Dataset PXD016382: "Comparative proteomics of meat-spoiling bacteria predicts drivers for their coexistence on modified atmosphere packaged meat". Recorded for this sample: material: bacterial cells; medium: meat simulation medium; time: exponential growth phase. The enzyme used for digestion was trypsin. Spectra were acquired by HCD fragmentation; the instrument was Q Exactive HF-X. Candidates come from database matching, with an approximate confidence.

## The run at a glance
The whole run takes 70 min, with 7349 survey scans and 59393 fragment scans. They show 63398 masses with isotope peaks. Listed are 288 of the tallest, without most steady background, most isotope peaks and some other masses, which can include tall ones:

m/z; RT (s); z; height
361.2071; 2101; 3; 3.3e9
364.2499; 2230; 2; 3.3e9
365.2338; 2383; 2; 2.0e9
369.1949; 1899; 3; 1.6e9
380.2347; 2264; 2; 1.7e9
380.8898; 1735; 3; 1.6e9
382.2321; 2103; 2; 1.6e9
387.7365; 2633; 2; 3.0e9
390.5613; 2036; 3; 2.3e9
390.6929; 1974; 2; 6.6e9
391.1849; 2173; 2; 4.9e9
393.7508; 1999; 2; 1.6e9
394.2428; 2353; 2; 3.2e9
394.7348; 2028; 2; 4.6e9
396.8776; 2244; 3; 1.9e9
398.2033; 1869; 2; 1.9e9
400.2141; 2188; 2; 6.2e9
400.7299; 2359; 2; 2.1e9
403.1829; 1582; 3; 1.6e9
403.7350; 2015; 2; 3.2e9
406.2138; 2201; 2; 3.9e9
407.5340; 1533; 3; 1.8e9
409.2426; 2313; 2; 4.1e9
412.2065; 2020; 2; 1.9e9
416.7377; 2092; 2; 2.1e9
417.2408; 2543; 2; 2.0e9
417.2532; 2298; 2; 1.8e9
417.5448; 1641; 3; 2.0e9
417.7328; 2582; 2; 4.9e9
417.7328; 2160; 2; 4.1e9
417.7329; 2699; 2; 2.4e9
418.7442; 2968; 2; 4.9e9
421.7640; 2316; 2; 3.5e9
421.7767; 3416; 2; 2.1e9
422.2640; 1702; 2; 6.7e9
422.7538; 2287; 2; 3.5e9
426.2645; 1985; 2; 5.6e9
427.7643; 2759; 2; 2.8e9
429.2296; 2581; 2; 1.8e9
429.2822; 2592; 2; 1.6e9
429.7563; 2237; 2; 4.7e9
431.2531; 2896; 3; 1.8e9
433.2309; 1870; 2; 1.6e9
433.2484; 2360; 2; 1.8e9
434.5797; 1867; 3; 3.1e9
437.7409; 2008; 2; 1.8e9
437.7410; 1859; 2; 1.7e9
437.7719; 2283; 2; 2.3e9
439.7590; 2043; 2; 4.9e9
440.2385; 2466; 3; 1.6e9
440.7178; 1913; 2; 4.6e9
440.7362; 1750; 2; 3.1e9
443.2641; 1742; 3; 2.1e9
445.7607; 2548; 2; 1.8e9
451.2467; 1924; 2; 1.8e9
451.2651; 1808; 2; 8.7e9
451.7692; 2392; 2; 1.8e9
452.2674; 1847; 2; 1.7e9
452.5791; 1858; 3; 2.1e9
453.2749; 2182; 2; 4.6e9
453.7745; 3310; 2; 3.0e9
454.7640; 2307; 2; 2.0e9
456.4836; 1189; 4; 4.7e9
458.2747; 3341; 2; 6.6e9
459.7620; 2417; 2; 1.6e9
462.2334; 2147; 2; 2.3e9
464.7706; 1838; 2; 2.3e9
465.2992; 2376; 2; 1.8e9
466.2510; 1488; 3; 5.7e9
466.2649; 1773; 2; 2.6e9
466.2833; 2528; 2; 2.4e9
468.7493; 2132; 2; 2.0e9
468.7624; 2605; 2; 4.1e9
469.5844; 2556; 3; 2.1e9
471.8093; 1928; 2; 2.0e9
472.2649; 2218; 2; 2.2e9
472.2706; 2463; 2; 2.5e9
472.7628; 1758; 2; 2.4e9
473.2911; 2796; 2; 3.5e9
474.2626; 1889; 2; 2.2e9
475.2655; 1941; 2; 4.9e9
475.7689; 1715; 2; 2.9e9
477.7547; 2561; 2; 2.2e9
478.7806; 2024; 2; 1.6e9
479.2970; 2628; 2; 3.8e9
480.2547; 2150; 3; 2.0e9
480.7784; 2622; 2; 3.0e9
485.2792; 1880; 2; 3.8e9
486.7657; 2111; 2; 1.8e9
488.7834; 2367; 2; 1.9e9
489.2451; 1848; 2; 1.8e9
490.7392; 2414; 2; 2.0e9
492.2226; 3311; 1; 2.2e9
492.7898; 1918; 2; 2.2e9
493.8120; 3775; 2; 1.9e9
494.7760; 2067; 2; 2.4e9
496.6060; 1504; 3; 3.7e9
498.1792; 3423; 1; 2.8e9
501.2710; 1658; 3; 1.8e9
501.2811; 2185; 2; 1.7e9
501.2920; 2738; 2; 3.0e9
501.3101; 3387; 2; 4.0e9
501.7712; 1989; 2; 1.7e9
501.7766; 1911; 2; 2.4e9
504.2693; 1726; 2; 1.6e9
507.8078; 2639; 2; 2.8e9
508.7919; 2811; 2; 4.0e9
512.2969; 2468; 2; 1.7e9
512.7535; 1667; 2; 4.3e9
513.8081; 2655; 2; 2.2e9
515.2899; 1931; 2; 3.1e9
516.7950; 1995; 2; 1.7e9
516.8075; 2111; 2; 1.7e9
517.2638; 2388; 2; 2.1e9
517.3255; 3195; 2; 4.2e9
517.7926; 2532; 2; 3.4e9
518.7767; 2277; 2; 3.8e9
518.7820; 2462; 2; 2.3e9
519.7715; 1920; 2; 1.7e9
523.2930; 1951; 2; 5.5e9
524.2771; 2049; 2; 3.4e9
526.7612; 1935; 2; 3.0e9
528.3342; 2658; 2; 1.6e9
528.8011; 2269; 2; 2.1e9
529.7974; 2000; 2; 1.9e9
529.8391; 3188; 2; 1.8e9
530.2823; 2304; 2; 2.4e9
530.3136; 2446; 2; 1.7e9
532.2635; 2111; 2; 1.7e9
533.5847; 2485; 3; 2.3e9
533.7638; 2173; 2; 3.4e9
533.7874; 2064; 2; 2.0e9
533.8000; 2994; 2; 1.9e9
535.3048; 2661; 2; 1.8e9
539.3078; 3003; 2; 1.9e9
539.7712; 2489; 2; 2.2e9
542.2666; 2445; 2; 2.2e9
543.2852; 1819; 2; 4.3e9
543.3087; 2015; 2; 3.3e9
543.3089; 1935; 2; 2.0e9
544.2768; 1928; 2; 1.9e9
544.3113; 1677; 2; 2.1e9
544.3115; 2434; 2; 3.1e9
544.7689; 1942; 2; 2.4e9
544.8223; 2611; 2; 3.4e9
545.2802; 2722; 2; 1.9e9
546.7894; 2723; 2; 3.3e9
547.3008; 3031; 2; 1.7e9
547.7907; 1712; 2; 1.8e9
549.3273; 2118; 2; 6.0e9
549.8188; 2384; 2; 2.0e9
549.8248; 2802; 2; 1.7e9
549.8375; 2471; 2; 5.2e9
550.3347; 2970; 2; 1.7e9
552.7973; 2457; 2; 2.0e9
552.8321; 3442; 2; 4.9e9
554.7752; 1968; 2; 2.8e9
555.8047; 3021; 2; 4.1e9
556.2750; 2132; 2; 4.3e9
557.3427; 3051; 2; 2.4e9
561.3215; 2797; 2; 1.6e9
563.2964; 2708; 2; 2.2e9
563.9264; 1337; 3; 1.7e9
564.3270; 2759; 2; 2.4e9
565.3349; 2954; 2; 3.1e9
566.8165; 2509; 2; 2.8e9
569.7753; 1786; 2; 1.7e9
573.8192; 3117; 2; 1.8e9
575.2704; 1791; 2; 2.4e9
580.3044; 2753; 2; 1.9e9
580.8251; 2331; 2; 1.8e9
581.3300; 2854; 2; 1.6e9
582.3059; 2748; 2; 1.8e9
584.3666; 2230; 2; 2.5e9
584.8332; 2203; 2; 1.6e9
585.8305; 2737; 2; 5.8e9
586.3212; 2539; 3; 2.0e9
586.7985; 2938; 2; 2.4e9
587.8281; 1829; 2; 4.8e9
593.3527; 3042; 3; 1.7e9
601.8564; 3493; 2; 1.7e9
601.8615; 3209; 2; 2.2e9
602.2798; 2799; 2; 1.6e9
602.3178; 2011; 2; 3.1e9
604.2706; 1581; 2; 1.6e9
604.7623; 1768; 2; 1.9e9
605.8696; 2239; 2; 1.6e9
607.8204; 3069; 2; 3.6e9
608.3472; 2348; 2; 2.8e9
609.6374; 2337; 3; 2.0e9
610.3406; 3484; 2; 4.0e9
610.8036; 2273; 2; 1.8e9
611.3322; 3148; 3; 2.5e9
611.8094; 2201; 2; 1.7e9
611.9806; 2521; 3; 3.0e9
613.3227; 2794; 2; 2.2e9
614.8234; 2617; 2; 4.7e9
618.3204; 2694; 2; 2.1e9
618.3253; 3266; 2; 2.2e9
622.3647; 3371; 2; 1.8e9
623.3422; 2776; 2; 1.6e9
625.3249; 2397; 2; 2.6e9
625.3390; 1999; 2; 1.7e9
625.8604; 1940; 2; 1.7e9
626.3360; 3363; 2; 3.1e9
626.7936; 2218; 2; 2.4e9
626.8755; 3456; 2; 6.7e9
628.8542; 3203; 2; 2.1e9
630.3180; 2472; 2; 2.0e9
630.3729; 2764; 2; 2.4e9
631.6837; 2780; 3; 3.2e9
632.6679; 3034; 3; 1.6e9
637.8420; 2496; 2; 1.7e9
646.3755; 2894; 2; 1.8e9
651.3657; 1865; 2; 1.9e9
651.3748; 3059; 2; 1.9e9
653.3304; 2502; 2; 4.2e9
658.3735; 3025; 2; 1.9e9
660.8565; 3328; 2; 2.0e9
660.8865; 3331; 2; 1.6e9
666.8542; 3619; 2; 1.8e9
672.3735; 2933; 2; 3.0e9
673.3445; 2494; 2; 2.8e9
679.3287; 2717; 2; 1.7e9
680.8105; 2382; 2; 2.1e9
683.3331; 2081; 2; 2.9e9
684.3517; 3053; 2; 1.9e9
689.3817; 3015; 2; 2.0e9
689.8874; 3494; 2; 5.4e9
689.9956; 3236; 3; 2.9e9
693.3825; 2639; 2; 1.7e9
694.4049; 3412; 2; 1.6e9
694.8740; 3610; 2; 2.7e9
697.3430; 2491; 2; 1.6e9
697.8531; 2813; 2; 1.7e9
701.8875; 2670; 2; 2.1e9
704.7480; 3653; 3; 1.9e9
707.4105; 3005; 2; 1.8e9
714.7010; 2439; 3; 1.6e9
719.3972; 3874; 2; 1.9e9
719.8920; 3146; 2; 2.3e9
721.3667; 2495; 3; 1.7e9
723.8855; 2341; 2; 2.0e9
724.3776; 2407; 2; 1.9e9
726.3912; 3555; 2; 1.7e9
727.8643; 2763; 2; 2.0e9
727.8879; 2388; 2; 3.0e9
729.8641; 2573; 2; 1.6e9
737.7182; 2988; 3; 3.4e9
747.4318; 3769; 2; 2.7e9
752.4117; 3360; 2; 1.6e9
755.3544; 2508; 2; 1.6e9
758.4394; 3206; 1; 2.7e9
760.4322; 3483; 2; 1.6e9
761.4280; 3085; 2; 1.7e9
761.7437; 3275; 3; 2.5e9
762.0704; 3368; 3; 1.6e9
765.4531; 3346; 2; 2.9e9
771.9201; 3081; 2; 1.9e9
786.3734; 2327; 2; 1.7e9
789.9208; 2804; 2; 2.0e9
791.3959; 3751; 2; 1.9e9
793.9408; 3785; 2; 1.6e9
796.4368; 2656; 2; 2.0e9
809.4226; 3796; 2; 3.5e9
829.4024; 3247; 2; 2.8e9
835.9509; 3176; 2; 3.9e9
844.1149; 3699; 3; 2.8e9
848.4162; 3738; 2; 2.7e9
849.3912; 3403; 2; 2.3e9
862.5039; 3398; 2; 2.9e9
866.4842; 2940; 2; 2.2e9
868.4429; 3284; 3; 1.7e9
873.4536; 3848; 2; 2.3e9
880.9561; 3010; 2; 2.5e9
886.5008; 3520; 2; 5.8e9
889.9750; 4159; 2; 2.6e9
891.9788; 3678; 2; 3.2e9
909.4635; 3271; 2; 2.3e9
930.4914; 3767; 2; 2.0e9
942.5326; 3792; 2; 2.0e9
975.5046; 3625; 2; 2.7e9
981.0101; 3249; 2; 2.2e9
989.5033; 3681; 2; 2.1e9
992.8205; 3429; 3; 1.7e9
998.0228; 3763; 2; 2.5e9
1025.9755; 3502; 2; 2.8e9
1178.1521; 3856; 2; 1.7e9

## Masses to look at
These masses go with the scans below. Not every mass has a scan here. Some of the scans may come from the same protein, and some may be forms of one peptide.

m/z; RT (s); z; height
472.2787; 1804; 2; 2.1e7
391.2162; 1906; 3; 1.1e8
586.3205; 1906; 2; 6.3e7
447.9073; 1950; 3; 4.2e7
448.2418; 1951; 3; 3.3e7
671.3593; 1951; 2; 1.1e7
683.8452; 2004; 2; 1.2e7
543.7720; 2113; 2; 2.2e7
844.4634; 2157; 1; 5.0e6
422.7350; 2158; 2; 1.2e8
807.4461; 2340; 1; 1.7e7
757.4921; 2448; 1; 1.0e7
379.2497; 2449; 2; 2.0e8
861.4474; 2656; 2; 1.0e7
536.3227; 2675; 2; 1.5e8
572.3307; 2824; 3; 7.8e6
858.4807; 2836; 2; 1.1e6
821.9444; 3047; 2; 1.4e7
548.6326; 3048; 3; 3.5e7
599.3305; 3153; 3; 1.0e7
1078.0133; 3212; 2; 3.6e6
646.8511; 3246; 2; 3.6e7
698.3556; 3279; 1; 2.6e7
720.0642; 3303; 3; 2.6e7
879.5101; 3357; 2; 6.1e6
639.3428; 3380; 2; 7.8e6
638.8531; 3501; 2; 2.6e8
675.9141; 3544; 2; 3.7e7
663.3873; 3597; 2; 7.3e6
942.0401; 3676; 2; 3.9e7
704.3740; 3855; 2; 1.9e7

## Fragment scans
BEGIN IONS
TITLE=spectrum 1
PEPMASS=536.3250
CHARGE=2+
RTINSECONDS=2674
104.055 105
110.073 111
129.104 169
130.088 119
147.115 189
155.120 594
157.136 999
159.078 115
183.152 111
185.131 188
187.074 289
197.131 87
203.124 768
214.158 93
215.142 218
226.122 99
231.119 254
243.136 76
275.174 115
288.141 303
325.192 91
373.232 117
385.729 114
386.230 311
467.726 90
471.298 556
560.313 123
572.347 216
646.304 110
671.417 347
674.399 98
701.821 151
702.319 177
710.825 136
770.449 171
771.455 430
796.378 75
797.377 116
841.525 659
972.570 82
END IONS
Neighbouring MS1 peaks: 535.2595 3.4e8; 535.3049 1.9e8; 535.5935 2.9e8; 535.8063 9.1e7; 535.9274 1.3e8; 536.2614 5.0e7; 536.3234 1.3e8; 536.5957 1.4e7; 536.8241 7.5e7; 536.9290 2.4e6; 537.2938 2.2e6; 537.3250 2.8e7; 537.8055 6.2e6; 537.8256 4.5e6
Candidates: {"VMGIVTPQVK": "firm, 99%"}
Labelled peaks: imm(M) (104.055), y1-H2O (129.104), y1-NH3 (130.088), y1 (147.115), a2 (203.124), b2 (231.119), b3 (288.141), int PQV (325.192), y4 (471.298), y5 (572.347), y6 (671.417), y8 (841.525), y9 (972.570)

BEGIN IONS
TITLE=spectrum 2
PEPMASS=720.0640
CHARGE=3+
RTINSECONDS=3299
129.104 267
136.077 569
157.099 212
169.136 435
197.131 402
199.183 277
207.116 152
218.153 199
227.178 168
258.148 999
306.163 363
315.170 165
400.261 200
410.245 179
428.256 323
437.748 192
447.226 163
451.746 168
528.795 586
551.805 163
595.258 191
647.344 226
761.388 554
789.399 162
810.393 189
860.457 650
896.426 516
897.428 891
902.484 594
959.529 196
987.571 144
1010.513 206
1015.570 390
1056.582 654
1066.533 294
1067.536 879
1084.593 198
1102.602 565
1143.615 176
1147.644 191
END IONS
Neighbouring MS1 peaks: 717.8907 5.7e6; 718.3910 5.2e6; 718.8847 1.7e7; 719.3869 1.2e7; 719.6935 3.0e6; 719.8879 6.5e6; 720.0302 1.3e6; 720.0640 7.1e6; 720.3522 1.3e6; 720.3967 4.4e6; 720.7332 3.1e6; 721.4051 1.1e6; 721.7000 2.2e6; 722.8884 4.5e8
Candidates: {"YSDRPIGLLSPVVNSINDAK": "firm, 99%"}
Labelled peaks: y1-H2O (129.104), imm(Y) (136.077), int PV-CO (169.136), int PV (197.131), int LL-CO (199.183), y2 (218.153), int LL (227.178), y3-H2O (315.170), int PVVN (410.245), y4 (447.226), b8++ (451.746), y10++ (528.795), b10++ (551.805), y6 (647.344), y7 (761.388), b7 (789.399), y8 (860.457), b8 (902.484), y9 (959.529), a9 (987.571), b9 (1015.570), y10 (1056.582), b10-H2O (1084.593), b10 (1102.602), y11 (1143.615)
Another precursor seems to contribute: SGLLGLSTISSDMR, charge 2, m/z 718.88; its peaks: b3 (258.148), y2 (306.163), b5 (428.256), y5 (595.258), y8 (896.426), y10 (1066.533)

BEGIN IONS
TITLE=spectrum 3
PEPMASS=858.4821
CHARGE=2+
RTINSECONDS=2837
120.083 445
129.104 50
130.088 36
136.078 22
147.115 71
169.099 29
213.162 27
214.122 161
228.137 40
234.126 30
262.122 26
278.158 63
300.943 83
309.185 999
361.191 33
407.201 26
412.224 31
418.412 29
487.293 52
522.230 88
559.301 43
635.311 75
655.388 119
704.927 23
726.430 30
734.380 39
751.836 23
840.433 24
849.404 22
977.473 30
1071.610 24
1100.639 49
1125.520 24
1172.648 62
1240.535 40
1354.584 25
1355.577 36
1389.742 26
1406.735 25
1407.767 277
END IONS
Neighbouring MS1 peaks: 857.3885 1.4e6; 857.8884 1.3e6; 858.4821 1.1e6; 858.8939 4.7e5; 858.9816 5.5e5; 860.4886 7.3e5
Candidates: {"INTTITTAQLVHFQK as its M+1 isotope": "fair, 75%", "something unlisted": "speculative, 25%"}
Labelled peaks: imm(F) (120.083), y1-H2O (129.104), y1-NH3 (130.088), y1 (147.115), b2 (228.137), b4-H2O (412.224), y4 (559.301), y9 (1071.610), y10 (1172.648)

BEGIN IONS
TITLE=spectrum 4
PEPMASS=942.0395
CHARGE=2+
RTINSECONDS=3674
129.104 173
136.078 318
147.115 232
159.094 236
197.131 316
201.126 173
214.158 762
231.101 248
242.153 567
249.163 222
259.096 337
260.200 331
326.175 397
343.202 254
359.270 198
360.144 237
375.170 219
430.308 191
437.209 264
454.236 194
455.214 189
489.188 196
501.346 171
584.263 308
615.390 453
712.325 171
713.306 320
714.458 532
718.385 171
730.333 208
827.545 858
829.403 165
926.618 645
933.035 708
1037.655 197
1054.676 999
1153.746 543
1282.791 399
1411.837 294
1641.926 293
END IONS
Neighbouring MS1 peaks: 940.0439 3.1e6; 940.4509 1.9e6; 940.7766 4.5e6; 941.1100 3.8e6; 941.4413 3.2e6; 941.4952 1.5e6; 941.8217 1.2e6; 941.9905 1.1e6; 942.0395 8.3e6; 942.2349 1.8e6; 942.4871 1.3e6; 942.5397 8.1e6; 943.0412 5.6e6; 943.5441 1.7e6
Candidates: {"QLTEEEVQVIVNAAVLK": "firm, 99%"}
Labelled peaks: y1-H2O (129.104), y1 (147.115), a2 (214.158), int TE (231.101), b2 (242.153), int EE (259.096), y2 (260.200), b3-NH3 (326.175), b3 (343.202), y3 (359.270), int TEE (360.144), y4 (430.308), b4-H2O (454.236), int TEEE (489.188), y5 (501.346), b5-NH3 (584.263), y6 (615.390), b6-H2O (712.325), b6-NH3 (713.306), y7 (714.458), b6 (730.333), y8 (827.545), b7 (829.403), y9 (926.618), p-H2O++ (933.035), y10-NH3 (1037.655), y10 (1054.676), y11 (1153.746), y12 (1282.791), y13 (1411.837), y15 (1641.926)

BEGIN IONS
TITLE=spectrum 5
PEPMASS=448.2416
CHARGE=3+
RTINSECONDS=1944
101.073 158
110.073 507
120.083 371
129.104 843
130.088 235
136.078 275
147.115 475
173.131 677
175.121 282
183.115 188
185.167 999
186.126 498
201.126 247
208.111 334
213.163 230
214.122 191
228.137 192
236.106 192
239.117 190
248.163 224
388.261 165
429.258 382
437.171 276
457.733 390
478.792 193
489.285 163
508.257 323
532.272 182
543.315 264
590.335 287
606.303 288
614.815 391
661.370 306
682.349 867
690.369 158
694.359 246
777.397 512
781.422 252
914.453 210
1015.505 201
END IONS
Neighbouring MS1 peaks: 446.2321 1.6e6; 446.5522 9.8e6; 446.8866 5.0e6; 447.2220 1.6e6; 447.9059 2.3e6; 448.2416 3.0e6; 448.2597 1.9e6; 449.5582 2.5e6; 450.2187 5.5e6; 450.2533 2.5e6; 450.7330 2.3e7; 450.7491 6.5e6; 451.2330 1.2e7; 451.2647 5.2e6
Candidates: {"INVTHSWQQTK as its M+1 isotope": "firm, 99%"}
Labelled peaks: imm(Q) (101.073), imm(H) (110.073), y1-H2O (129.104), y1-NH3 (130.088), y1 (147.115), b2 (228.137), y2 (248.163), y7++ (457.733), y8++ (508.257), y10-NH3++ (606.303), y10++ (614.815), y5 (690.369), y6 (777.397), y7 (914.453), y8 (1015.505)

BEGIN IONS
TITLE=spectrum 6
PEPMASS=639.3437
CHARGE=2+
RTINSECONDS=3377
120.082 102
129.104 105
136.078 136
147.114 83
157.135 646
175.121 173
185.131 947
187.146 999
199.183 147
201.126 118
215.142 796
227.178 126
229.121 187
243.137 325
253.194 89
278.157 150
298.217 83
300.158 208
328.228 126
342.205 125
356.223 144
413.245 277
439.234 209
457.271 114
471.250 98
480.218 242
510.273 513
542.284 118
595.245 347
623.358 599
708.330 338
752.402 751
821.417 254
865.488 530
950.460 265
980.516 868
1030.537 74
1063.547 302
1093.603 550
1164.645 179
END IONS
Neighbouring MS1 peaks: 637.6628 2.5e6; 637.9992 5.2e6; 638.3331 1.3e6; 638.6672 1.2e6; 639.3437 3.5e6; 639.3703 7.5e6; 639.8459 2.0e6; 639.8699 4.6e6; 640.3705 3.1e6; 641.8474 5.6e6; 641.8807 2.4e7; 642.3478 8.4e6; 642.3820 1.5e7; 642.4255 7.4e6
Candidates: {"TLLEILN[+0.9840]SDMK": "firm, 99%"}
Labelled peaks: y1-H2O (129.104), y1 (147.114), a2 (187.146), b2 (215.142), y2 (278.157), b3 (328.228), int ILN[+0.9840] (342.205), int LLE (356.223), b4 (457.271), int EILN[+0.9840] (471.250), y4 (480.218), y5 (595.245), y6 (708.330), y7 (821.417), y8 (950.460), y9 (1063.547)

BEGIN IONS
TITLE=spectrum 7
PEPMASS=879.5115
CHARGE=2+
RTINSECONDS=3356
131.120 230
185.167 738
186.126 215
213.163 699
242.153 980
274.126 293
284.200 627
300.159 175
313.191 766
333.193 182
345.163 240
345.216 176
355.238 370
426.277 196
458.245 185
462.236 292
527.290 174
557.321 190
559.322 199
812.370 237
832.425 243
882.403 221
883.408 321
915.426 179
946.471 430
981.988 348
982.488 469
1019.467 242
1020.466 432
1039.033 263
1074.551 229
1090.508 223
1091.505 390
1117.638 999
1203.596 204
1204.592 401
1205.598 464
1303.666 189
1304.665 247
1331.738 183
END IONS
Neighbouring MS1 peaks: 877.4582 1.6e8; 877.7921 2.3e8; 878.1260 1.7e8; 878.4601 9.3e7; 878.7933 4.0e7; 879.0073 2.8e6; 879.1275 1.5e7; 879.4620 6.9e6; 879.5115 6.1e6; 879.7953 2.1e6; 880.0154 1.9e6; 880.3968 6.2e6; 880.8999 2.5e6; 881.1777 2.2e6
Candidates: {"LQALDVPVTLYGAAPTK as its M+1 isotope": "tentative, 60%", "something unlisted": "tentative, 40%"}
Labelled peaks: b2 (242.153), int ALD (300.159), b3 (313.191), y3 (345.216), b4 (426.277), y6-NH3 (527.290), y11++ (559.322), y11 (1117.638), y13 (1331.738)

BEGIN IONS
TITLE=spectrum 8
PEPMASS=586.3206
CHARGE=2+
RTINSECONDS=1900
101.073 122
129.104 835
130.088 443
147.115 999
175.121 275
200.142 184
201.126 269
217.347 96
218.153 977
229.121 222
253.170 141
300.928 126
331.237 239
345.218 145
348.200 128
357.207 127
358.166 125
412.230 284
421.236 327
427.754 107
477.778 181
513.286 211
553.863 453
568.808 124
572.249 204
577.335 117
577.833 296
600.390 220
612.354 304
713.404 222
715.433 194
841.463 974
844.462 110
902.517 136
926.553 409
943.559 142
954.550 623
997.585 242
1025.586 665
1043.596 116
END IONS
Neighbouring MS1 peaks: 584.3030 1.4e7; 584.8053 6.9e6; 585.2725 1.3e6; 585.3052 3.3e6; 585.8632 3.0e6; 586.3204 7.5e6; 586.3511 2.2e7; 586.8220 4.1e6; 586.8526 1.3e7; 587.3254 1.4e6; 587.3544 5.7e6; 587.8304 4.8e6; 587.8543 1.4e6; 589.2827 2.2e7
Candidates: {"GNREDLAAGIR": "good, 90%"}
Labelled peaks: y1 (175.121), b5 (572.249), y6 (600.390), y8 (844.462)
Another precursor seems to contribute: IRNEVTQLAK, charge 2, m/z 586.35; its peaks: y1 (147.115), y2 (218.153), y3 (331.237), b4 (513.286), b5 (612.354), b6 (713.404), b7 (841.463), b8 (954.550), b9 (1025.586)

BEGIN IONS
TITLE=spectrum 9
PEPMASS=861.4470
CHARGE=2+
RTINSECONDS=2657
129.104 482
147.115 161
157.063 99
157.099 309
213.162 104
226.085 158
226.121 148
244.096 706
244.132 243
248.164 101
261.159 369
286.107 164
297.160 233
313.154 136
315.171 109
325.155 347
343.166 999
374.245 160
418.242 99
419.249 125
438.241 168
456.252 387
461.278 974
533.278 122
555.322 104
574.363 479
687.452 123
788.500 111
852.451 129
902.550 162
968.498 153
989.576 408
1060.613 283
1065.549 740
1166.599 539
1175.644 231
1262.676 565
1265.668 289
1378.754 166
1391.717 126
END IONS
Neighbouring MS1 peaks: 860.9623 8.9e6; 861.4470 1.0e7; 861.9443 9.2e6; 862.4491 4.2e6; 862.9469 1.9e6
Candidates: {"GVSSESDASNTIISLNK": "firm, 99%"}
Labelled peaks: a2 (129.104), y1 (147.115), b2 (157.099), b3-H2O (226.121), b3 (244.132), y2 (261.159), int SLN-H2O (297.160), b4-H2O (313.154), int SLN (315.171), y3 (374.245), y4 (461.278), y5 (574.363), y6 (687.452), y7 (788.500), y8 (902.550), y9 (989.576), y10 (1060.613), y11 (1175.644), y12 (1262.676), y13 (1391.717)
Another precursor seems to contribute: ENVLVTPHTAFYTTK, charge 2, m/z 860.96; its peaks: b2 (244.096), y2 (248.164), b3 (343.166), b4 (456.252), b5 (555.322), y8 (968.498), y9 (1065.549), y10 (1166.599), y11 (1265.668), y12 (1378.754)

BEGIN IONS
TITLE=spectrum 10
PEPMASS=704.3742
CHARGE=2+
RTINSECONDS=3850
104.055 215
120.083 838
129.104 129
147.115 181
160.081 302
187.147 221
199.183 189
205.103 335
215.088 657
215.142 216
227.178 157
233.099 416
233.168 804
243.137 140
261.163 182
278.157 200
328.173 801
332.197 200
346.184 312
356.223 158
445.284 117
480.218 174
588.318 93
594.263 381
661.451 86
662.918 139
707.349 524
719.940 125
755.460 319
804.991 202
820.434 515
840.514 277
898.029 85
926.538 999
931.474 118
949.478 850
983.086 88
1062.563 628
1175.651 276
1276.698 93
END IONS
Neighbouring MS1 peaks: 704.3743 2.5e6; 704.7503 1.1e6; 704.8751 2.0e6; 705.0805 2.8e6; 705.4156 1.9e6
Relative to scan 6, the neutral mass is about 130.06 Da heavier. The peaks in common include scan 6's y1, y2 and y4.
Candidates: {"MTLLEILNSDMK": "firm, 99%"}
Labelled peaks: imm(M) (104.055), y1-H2O (129.104), y1 (147.115), int TL-CO (187.147), int LL-CO (199.183), a2 (205.103), b2-H2O (215.088), int TL (215.142), int LL (227.178), b2 (233.099), int LE (243.137), y2 (278.157), b3-H2O (328.173), b3 (346.184), int LLE (356.223), y4 (480.218), b5 (588.318), y5 (594.263), y6 (707.349), y7 (820.434), y8-H2O (931.474), y8 (949.478), y9 (1062.563), y10 (1175.651), y11 (1276.698)

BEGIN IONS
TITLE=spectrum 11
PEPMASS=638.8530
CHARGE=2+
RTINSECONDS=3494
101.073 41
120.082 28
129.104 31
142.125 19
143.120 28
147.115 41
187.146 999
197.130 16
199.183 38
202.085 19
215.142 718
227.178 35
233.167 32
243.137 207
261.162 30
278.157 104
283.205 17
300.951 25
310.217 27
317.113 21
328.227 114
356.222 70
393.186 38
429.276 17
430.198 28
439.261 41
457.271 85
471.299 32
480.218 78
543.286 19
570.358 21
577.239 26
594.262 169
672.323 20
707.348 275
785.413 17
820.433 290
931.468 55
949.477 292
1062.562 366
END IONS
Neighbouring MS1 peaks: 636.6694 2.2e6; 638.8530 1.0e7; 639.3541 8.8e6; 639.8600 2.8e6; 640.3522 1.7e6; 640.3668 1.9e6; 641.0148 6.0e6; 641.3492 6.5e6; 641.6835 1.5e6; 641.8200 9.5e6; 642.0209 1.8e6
Relative to scan 6, this peptide measures about 0.98 Da lighter. Shared peaks include scan 6's b2, b3, b4, y1, y2 and y4. Shifted by that mass: that scan's y5 to 594.262, y6 to 707.348, y7 to 820.433, y8 to 949.477, y9 to 1062.562.
Candidates: {"TLLEILNSDMK": "firm, 99%"}
Labelled peaks: y1-H2O (129.104), y1 (147.115), a2 (187.146), b2-H2O (197.130), int LL-CO (199.183), int NS (202.085), b2 (215.142), int LL (227.178), int LE (243.137), y2 (278.157), b3-H2O (310.217), int NSD (317.113), b3 (328.227), int LLE (356.222), y3 (393.186), a4 (429.276), int LNSD (430.198), b4-H2O (439.261), b4 (457.271), y4 (480.218), b5 (570.358), y5-NH3 (577.239), y5 (594.262), y6 (707.348), y7 (820.433), y8-H2O (931.468), y8 (949.477), y9 (1062.562)

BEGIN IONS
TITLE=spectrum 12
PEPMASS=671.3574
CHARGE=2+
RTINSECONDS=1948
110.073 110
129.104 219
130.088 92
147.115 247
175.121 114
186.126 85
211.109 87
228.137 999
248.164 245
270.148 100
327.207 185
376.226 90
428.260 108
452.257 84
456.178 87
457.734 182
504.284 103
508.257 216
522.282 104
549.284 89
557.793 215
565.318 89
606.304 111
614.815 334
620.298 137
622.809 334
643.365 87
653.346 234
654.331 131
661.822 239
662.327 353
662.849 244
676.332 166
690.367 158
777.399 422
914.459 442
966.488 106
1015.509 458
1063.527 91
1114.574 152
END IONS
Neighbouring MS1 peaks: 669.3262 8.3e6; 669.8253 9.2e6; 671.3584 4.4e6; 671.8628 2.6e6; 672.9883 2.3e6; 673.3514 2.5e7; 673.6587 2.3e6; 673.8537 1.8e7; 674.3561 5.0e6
Candidates: {"INVTHSWQQTK": "firm, 99%"}
Labelled peaks: imm(H) (110.073), y1-H2O (129.104), y1-NH3 (130.088), y1 (147.115), b2-NH3 (211.109), b2 (228.137), y2 (248.164), b3 (327.207), y3 (376.226), b4 (428.260), y7++ (457.734), y4 (504.284), y8++ (508.257), y9-NH3++ (549.284), y9++ (557.793), b5 (565.318), y10-NH3++ (606.304), y10++ (614.815), p-NH3++ (662.849), y5 (690.367), y6 (777.399), y7 (914.459), b8 (966.488), y8 (1015.509), y9 (1114.574)

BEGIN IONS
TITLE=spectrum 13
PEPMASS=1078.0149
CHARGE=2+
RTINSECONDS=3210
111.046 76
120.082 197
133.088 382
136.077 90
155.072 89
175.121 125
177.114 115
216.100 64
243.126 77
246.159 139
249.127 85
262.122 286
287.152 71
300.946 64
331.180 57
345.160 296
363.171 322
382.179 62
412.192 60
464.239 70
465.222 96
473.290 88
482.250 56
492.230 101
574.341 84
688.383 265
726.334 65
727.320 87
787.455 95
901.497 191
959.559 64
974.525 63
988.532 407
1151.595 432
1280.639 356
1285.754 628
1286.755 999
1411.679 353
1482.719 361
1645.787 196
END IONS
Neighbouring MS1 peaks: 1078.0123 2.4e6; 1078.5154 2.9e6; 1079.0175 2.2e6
Candidates: {"FNTFYAMEYSNVNTNIAR": "firm, 99%"}
Labelled peaks: imm(F) (120.082), imm(Y) (136.077), y1 (175.121), int NT (216.100), y2 (246.159), int TF (249.127), b2 (262.122), b3-H2O (345.160), b3 (363.171), int FYA (382.179), int TFY (412.192), y4 (473.290), b4-H2O (492.230), y5 (574.341), y6 (688.383), b6-H2O (726.334), b6-NH3 (727.320), y7 (787.455), y8 (901.497), y9 (988.532), y10 (1151.595), y11 (1280.639), y12 (1411.679), y13 (1482.719), y14 (1645.787)

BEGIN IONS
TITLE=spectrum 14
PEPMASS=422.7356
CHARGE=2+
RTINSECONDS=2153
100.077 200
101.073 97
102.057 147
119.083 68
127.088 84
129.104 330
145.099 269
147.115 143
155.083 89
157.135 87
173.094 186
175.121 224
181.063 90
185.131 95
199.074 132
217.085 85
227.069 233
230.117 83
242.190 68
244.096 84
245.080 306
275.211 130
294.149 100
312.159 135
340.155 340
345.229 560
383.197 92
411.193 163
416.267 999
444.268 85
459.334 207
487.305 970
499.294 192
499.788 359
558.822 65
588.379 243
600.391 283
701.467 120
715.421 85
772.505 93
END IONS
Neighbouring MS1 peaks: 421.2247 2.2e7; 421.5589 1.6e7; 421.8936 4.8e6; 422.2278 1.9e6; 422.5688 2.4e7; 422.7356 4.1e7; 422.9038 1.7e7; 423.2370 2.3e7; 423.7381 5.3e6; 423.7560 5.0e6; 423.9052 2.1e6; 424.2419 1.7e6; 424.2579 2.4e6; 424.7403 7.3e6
Relative to scan 8, the neutral mass is about 327.17 Da lighter. The peaks in common include that scan's y1 and y6. Shifted by that mass: that scan's b5 to 245.080 (b2 here).
Candidates: {"EDLAAGIR": "firm, 99%"}
Labelled peaks: a1 (102.057), int LA-CO (157.135), y1 (175.121), int LA (185.131), a2 (217.085), b2-H2O (227.069), b2 (245.080), b3-H2O (340.155), y3 (345.229), b4-H2O (411.193), y4 (416.267), y5 (487.305), y6 (600.391), y7 (715.421)

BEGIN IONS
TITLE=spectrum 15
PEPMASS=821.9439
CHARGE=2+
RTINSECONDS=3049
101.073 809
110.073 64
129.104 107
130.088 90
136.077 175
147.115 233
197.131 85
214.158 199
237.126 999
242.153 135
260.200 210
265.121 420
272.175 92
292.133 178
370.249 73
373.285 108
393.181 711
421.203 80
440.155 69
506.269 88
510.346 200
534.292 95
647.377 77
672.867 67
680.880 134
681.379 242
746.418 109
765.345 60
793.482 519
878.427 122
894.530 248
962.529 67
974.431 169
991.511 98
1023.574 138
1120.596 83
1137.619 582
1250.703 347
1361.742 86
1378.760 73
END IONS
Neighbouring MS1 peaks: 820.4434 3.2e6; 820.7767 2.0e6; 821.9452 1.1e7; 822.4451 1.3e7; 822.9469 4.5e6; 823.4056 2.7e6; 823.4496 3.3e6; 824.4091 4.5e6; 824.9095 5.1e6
Candidates: {"TYQINETPWHILK": "firm, 99%"}
Labelled peaks: imm(Q) (101.073), imm(H) (110.073), y1-H2O (129.104), y1-NH3 (130.088), imm(Y) (136.077), y1 (147.115), int QI-CO (214.158), a2 (237.126), int QI (242.153), y2 (260.200), b2 (265.121), int YQ (292.133), y3 (373.285), b3 (393.181), int PWH (421.203), b4 (506.269), y4 (510.346), int PWHI (534.292), int PWHIL (647.377), y11-H2O++ (680.880), y11-NH3++ (681.379), y6 (793.482), y7 (894.530), y8 (1023.574), y9-NH3 (1120.596), y9 (1137.619), y10 (1250.703), y11-NH3 (1361.742), y11 (1378.760)

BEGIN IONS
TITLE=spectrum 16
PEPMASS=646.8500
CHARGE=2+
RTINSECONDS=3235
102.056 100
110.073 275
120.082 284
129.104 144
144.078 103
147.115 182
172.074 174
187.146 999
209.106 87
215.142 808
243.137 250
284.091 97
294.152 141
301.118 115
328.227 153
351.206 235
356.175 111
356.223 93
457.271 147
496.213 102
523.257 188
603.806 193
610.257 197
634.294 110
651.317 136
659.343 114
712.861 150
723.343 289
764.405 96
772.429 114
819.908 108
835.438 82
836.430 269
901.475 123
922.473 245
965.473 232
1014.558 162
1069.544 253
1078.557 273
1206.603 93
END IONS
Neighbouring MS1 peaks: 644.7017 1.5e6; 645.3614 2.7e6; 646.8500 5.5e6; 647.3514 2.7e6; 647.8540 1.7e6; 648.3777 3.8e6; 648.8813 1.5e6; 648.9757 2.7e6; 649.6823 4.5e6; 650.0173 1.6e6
Compared with scan 11, this peptide measures about 15.99 Da heavier. Recurring here: scan 11's b2, b3, b4 and y1. Moved by the same mass: scan 11's y2 to 294.152, y4 to 496.213, y5 to 610.257, y6 to 723.343, y7 to 836.430.
Candidates: {"TLLEILNSDM[+15.9949]K": "firm, 99%"}
Labelled peaks: imm(E) (102.056), y1-H2O (129.104), y1 (147.115), a2 (187.146), b2 (215.142), int LE (243.137), y2 (294.152), b3 (328.227), int LLE (356.223), b4 (457.271), y4 (496.213), y5 (610.257), y6-CH4SO (659.343), y6 (723.343), y7-CH4SO (772.429), y7 (836.430), y8-CH4SO (901.475), y8 (965.473), y9-CH4SO (1014.558), y9 (1078.557)

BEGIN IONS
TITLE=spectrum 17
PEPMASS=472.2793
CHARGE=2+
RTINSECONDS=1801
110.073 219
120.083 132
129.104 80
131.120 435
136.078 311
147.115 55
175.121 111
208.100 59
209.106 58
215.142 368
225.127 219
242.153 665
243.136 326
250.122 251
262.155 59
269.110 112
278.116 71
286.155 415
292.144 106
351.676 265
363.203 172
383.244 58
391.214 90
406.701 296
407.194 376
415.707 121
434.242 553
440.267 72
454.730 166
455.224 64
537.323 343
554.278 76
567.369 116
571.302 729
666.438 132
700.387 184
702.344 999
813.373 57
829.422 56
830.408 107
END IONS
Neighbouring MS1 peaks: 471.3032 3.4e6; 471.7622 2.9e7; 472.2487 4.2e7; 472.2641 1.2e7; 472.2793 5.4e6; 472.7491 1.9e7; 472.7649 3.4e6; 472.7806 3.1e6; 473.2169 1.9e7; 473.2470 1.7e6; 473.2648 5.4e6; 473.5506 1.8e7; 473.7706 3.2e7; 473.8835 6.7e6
Candidates: {"NYVVIAHK": "good, 90%"}
Labelled peaks: imm(H) (110.073), imm(Y) (136.078), y1 (147.115), a2 (250.122), b2 (278.116), y5 (567.369), y6 (666.438)

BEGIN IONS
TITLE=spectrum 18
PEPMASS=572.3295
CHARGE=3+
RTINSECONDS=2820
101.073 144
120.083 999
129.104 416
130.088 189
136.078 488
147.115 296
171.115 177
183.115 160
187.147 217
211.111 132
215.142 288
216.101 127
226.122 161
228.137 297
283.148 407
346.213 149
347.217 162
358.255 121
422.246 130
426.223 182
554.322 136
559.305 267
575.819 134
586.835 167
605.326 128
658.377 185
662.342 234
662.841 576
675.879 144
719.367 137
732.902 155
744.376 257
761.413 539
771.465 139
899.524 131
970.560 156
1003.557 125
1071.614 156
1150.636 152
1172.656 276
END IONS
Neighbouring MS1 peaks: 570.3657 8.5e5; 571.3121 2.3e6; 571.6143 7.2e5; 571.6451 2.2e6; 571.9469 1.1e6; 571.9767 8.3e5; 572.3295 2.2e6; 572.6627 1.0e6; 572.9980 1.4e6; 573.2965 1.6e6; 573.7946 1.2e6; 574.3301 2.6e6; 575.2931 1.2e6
Candidates: {"INTTITTAQLVHFQK": "firm, 99%"}
Labelled peaks: imm(Q) (101.073), imm(F) (120.083), y1-H2O (129.104), y1-NH3 (130.088), y1 (147.115), b2-NH3 (211.111), b2 (228.137), y3 (422.246), y4 (559.305), y10++ (586.835), y5 (658.377), y6 (771.465), y7 (899.524), y8 (970.560), y9 (1071.614), y10 (1172.656)

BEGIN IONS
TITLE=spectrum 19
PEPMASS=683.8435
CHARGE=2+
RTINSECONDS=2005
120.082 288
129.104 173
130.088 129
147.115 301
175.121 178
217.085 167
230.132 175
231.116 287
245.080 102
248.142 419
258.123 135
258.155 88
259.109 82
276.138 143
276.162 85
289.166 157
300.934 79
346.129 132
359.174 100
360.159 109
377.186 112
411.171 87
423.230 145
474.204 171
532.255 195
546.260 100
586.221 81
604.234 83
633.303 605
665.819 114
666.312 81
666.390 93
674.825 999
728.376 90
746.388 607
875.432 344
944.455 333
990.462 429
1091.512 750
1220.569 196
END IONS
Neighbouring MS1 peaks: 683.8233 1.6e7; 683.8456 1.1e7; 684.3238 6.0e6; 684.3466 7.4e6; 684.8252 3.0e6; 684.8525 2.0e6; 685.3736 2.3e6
Candidates: {"QRNESLSEFEK": "good, 90%"}
Labelled peaks: imm(F) (120.082), y1-H2O (129.104), y1-NH3 (130.088), y1 (147.115), y2 (276.162), y3 (423.230), b6 (728.376), b8 (944.455), b10 (1220.569)

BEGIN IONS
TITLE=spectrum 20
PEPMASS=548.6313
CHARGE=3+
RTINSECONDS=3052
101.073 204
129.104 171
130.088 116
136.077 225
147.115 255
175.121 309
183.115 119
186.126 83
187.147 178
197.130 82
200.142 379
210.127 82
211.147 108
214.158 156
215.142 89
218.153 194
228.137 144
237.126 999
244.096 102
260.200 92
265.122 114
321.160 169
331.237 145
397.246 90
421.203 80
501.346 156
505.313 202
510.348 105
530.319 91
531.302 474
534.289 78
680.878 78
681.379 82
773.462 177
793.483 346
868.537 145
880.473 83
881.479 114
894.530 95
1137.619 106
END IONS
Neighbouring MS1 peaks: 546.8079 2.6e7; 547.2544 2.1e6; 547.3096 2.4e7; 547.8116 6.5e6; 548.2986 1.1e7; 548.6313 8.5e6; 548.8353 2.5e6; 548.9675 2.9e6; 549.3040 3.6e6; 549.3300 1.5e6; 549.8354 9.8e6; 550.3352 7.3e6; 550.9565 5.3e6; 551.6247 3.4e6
Candidates: {"TYQINETPWHILK as its M+1 isotope": "firm, 98%"}
Labelled peaks: imm(Q) (101.073), y1-H2O (129.104), y1-NH3 (130.088), imm(Y) (136.077), y1 (147.115), y3++ (187.147), a2 (237.126), y2 (260.200), b2 (265.122), y6++ (397.246), int PWH (421.203), y4 (510.348), int PWHI (534.289), y11-H2O++ (680.878), y11-NH3++ (681.379), y6 (793.483), y7 (894.530), y9 (1137.619)

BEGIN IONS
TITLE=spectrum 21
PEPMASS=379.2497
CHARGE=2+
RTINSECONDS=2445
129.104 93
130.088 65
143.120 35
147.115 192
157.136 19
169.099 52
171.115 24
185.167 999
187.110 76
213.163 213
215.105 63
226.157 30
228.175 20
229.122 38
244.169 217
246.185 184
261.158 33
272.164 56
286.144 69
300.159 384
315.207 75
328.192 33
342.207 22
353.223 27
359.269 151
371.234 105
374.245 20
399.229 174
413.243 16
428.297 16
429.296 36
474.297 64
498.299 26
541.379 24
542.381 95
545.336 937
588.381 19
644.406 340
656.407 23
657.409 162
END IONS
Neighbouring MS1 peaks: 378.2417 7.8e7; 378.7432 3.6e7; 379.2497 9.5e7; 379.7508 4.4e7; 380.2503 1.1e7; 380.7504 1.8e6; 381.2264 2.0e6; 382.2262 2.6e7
Candidates: {"LVADLVK": "firm, 99%"}
Labelled peaks: y1-H2O (129.104), y1-NH3 (130.088), int VA-CO (143.120), y1 (147.115), int VA (171.115), a2 (185.167), b2 (213.163), y2-H2O (228.175), int DL (229.122), y2 (246.185), int VAD (286.144), int ADL (300.159), y3 (359.269), a4 (371.234), b4 (399.229), y4 (474.297), y5 (545.336), y6 (644.406)
Another precursor seems to contribute: VDLLAPK, charge 2, m/z 378.24; its peaks: b2 (215.105), y2 (244.169), y3 (315.207), b3 (328.192), y5 (541.379), y6 (656.407)

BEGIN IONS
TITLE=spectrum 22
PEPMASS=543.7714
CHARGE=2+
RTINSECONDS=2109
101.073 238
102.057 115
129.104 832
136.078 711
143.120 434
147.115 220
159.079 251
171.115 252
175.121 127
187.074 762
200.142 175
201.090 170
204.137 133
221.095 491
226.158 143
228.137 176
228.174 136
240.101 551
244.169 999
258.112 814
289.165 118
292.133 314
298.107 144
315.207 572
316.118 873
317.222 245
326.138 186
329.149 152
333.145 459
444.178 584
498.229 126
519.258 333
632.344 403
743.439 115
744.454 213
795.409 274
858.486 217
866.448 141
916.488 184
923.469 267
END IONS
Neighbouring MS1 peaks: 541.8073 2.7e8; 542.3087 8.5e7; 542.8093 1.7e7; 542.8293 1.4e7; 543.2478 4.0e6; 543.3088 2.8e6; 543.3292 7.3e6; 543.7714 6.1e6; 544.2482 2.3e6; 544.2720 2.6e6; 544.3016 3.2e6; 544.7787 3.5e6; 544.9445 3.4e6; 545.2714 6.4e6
Candidates: {"YGAYLTENR": "firm, 99%"}
Labelled peaks: imm(E) (102.057), imm(Y) (136.078), y1 (175.121), b2 (221.095), y2 (289.165), b3 (292.133), y4 (519.258), y5 (632.344), y6 (795.409), y7 (866.448), y8 (923.469)

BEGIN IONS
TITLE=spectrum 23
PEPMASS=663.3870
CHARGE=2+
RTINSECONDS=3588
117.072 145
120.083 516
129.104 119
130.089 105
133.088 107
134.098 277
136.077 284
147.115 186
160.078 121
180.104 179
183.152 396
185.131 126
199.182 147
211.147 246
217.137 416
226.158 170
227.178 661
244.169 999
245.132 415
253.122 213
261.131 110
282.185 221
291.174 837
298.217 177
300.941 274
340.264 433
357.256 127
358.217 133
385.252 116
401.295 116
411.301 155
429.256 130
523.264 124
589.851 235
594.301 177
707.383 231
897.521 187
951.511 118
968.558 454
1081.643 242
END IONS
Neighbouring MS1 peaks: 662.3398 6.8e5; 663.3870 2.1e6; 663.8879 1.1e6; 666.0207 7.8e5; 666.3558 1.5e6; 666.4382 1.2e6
Candidates: {"FPIAYYLTIPK": "firm, 99%"}
Labelled peaks: imm(F) (120.083), y1-H2O (129.104), y1-NH3 (130.089), imm(Y) (136.077), y1 (147.115), int PI-CO (183.152), int IA (185.131), int PI (211.147), a2 (217.137), y2-H2O (226.158), y2 (244.169), b2 (245.132), int PIA (282.185), y3 (357.256), b3 (358.217), b4 (429.256), y10++ (589.851), y7 (897.521), b8-H2O (951.511), y8 (968.558), y9 (1081.643)

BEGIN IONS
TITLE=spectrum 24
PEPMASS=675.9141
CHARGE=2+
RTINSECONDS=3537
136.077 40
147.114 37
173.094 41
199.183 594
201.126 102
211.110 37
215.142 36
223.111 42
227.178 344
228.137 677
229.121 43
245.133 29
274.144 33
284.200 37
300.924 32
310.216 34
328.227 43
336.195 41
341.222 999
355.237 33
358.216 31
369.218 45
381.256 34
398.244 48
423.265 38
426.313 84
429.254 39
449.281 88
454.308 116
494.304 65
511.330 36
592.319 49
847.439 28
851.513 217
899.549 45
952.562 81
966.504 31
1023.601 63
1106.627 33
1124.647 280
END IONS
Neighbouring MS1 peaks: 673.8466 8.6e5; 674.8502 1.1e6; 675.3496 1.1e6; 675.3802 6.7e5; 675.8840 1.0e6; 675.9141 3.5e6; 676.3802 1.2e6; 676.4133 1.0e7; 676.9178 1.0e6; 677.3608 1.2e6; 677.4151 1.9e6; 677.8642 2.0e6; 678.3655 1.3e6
Candidates: {"IITATPFIAYIK": "firm, 99%"}
Labelled peaks: imm(Y) (136.077), y1 (147.114), int TA (173.094), a2 (199.183), int IT (215.142), b2 (227.178), int PF (245.133), int TAT (274.144), b3-H2O (310.216), b3 (328.227), int PFI (358.216), y6-NH3++ (369.218), b4-H2O (381.256), y3 (423.265), int PFIA (429.254), y4 (494.304), int PFIAY (592.319), y7 (851.513), y8 (952.562), y9 (1023.601), y10 (1124.647)

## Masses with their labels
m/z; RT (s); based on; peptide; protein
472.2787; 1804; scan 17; NYVVIAHK; Glycerophosphoryl diester phosphodiesterase (A0ABM9V6B3)
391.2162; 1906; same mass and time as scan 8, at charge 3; GNREDLAAGIR; GatB/YqeY domain-containing protein (A0A9Q3SWI0)
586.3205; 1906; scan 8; GNREDLAAGIR; GatB/YqeY domain-containing protein (A0A9Q3SWI0)
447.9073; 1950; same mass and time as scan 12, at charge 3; INVTHSWQQTK; Glycerophosphoryl diester phosphodiesterase (A0ABM9V6B3)
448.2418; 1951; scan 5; INVTHSWQQTK as its M+1 isotope; Glycerophosphoryl diester phosphodiesterase (A0ABM9V6B3)
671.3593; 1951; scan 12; INVTHSWQQTK; Glycerophosphoryl diester phosphodiesterase (A0ABM9V6B3)
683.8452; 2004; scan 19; QRNESLSEFEK; GatB/YqeY domain-containing protein (A0A9Q3SWI0)
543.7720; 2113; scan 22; YGAYLTENR; Glycerophosphoryl diester phosphodiesterase (A0ABM9V6B3)
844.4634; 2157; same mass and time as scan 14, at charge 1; EDLAAGIR; GatB/YqeY domain-containing protein (A0A9Q3SWI0)
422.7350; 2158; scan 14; EDLAAGIR; GatB/YqeY domain-containing protein (A0A9Q3SWI0)
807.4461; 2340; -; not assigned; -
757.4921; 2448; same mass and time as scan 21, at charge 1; LVADLVK; GatB/YqeY domain-containing protein (A0A9Q3SWI0)
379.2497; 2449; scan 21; LVADLVK; GatB/YqeY domain-containing protein (A0A9Q3SWI0)
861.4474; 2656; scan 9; GVSSESDASNTIISLNK; Glycerophosphoryl diester phosphodiesterase (A0ABM9V6B3)
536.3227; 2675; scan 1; VMGIVTPQVK; GatB/YqeY domain-containing protein (A0A9Q3SWI0)
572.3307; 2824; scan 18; INTTITTAQLVHFQK; Glycerophosphoryl diester phosphodiesterase (A0ABM9V6B3)
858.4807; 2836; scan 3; INTTITTAQLVHFQK as its M+1 isotope (uncertain); Glycerophosphoryl diester phosphodiesterase (A0ABM9V6B3), if the peptide is right
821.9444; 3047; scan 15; TYQINETPWHILK; Glycerophosphoryl diester phosphodiesterase (A0ABM9V6B3)
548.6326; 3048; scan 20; TYQINETPWHILK as its M+1 isotope; Glycerophosphoryl diester phosphodiesterase (A0ABM9V6B3)
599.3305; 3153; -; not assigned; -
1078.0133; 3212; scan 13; FNTFYAMEYSNVNTNIAR; Glycerophosphoryl diester phosphodiesterase (A0ABM9V6B3)
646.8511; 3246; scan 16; TLLEILNSDM[+15.9949]K; GatB/YqeY domain-containing protein (A0A9Q3SWI0)
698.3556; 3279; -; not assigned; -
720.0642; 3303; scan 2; YSDRPIGLLSPVVNSINDAK; Glycerophosphoryl diester phosphodiesterase (A0ABM9V6B3)
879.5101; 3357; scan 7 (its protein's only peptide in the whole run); LQALDVPVTLYGAAPTK as its M+1 isotope (uncertain); LacI family DNA-binding transcriptional regulator (A0A9Q3SZT8), if the peptide is right (rests on one peptide)
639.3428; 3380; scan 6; TLLEILN[+0.9840]SDMK; GatB/YqeY domain-containing protein (A0A9Q3SWI0)
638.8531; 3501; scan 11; TLLEILNSDMK; GatB/YqeY domain-containing protein (A0A9Q3SWI0)
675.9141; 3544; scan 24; IITATPFIAYIK; Glycerophosphoryl diester phosphodiesterase (A0ABM9V6B3)
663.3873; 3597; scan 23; FPIAYYLTIPK; Glycerophosphoryl diester phosphodiesterase (A0ABM9V6B3)
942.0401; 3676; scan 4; QLTEEEVQVIVNAAVLK; GatB/YqeY domain-containing protein (A0A9Q3SWI0)
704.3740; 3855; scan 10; MTLLEILNSDMK; GatB/YqeY domain-containing protein (A0A9Q3SWI0)

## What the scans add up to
- Scans 1, 4, 6, 8, 10, 11, 14, 16, 19 and 21: 8 peptides of GatB/YqeY domain-containing protein (C122C_0576, A0A9Q3SWI0). These scans cover residues 1-12, 59-80, 93-109, 121-130 and 137-143 of its 147 residues.
- Scans 2, 5, 9, 12, 13, 15, 17, 18, 20, 22, 23 and 24: 10 peptides of Glycerophosphoryl diester phosphodiesterase (C122C_0687, A0ABM9V6B3). These scans cover residues 126-136, 181-191, 305-329, 365-377, 387-398, 413-427, 429-437 and 454-491 of its 558 residues. Scan 3 may belong here too.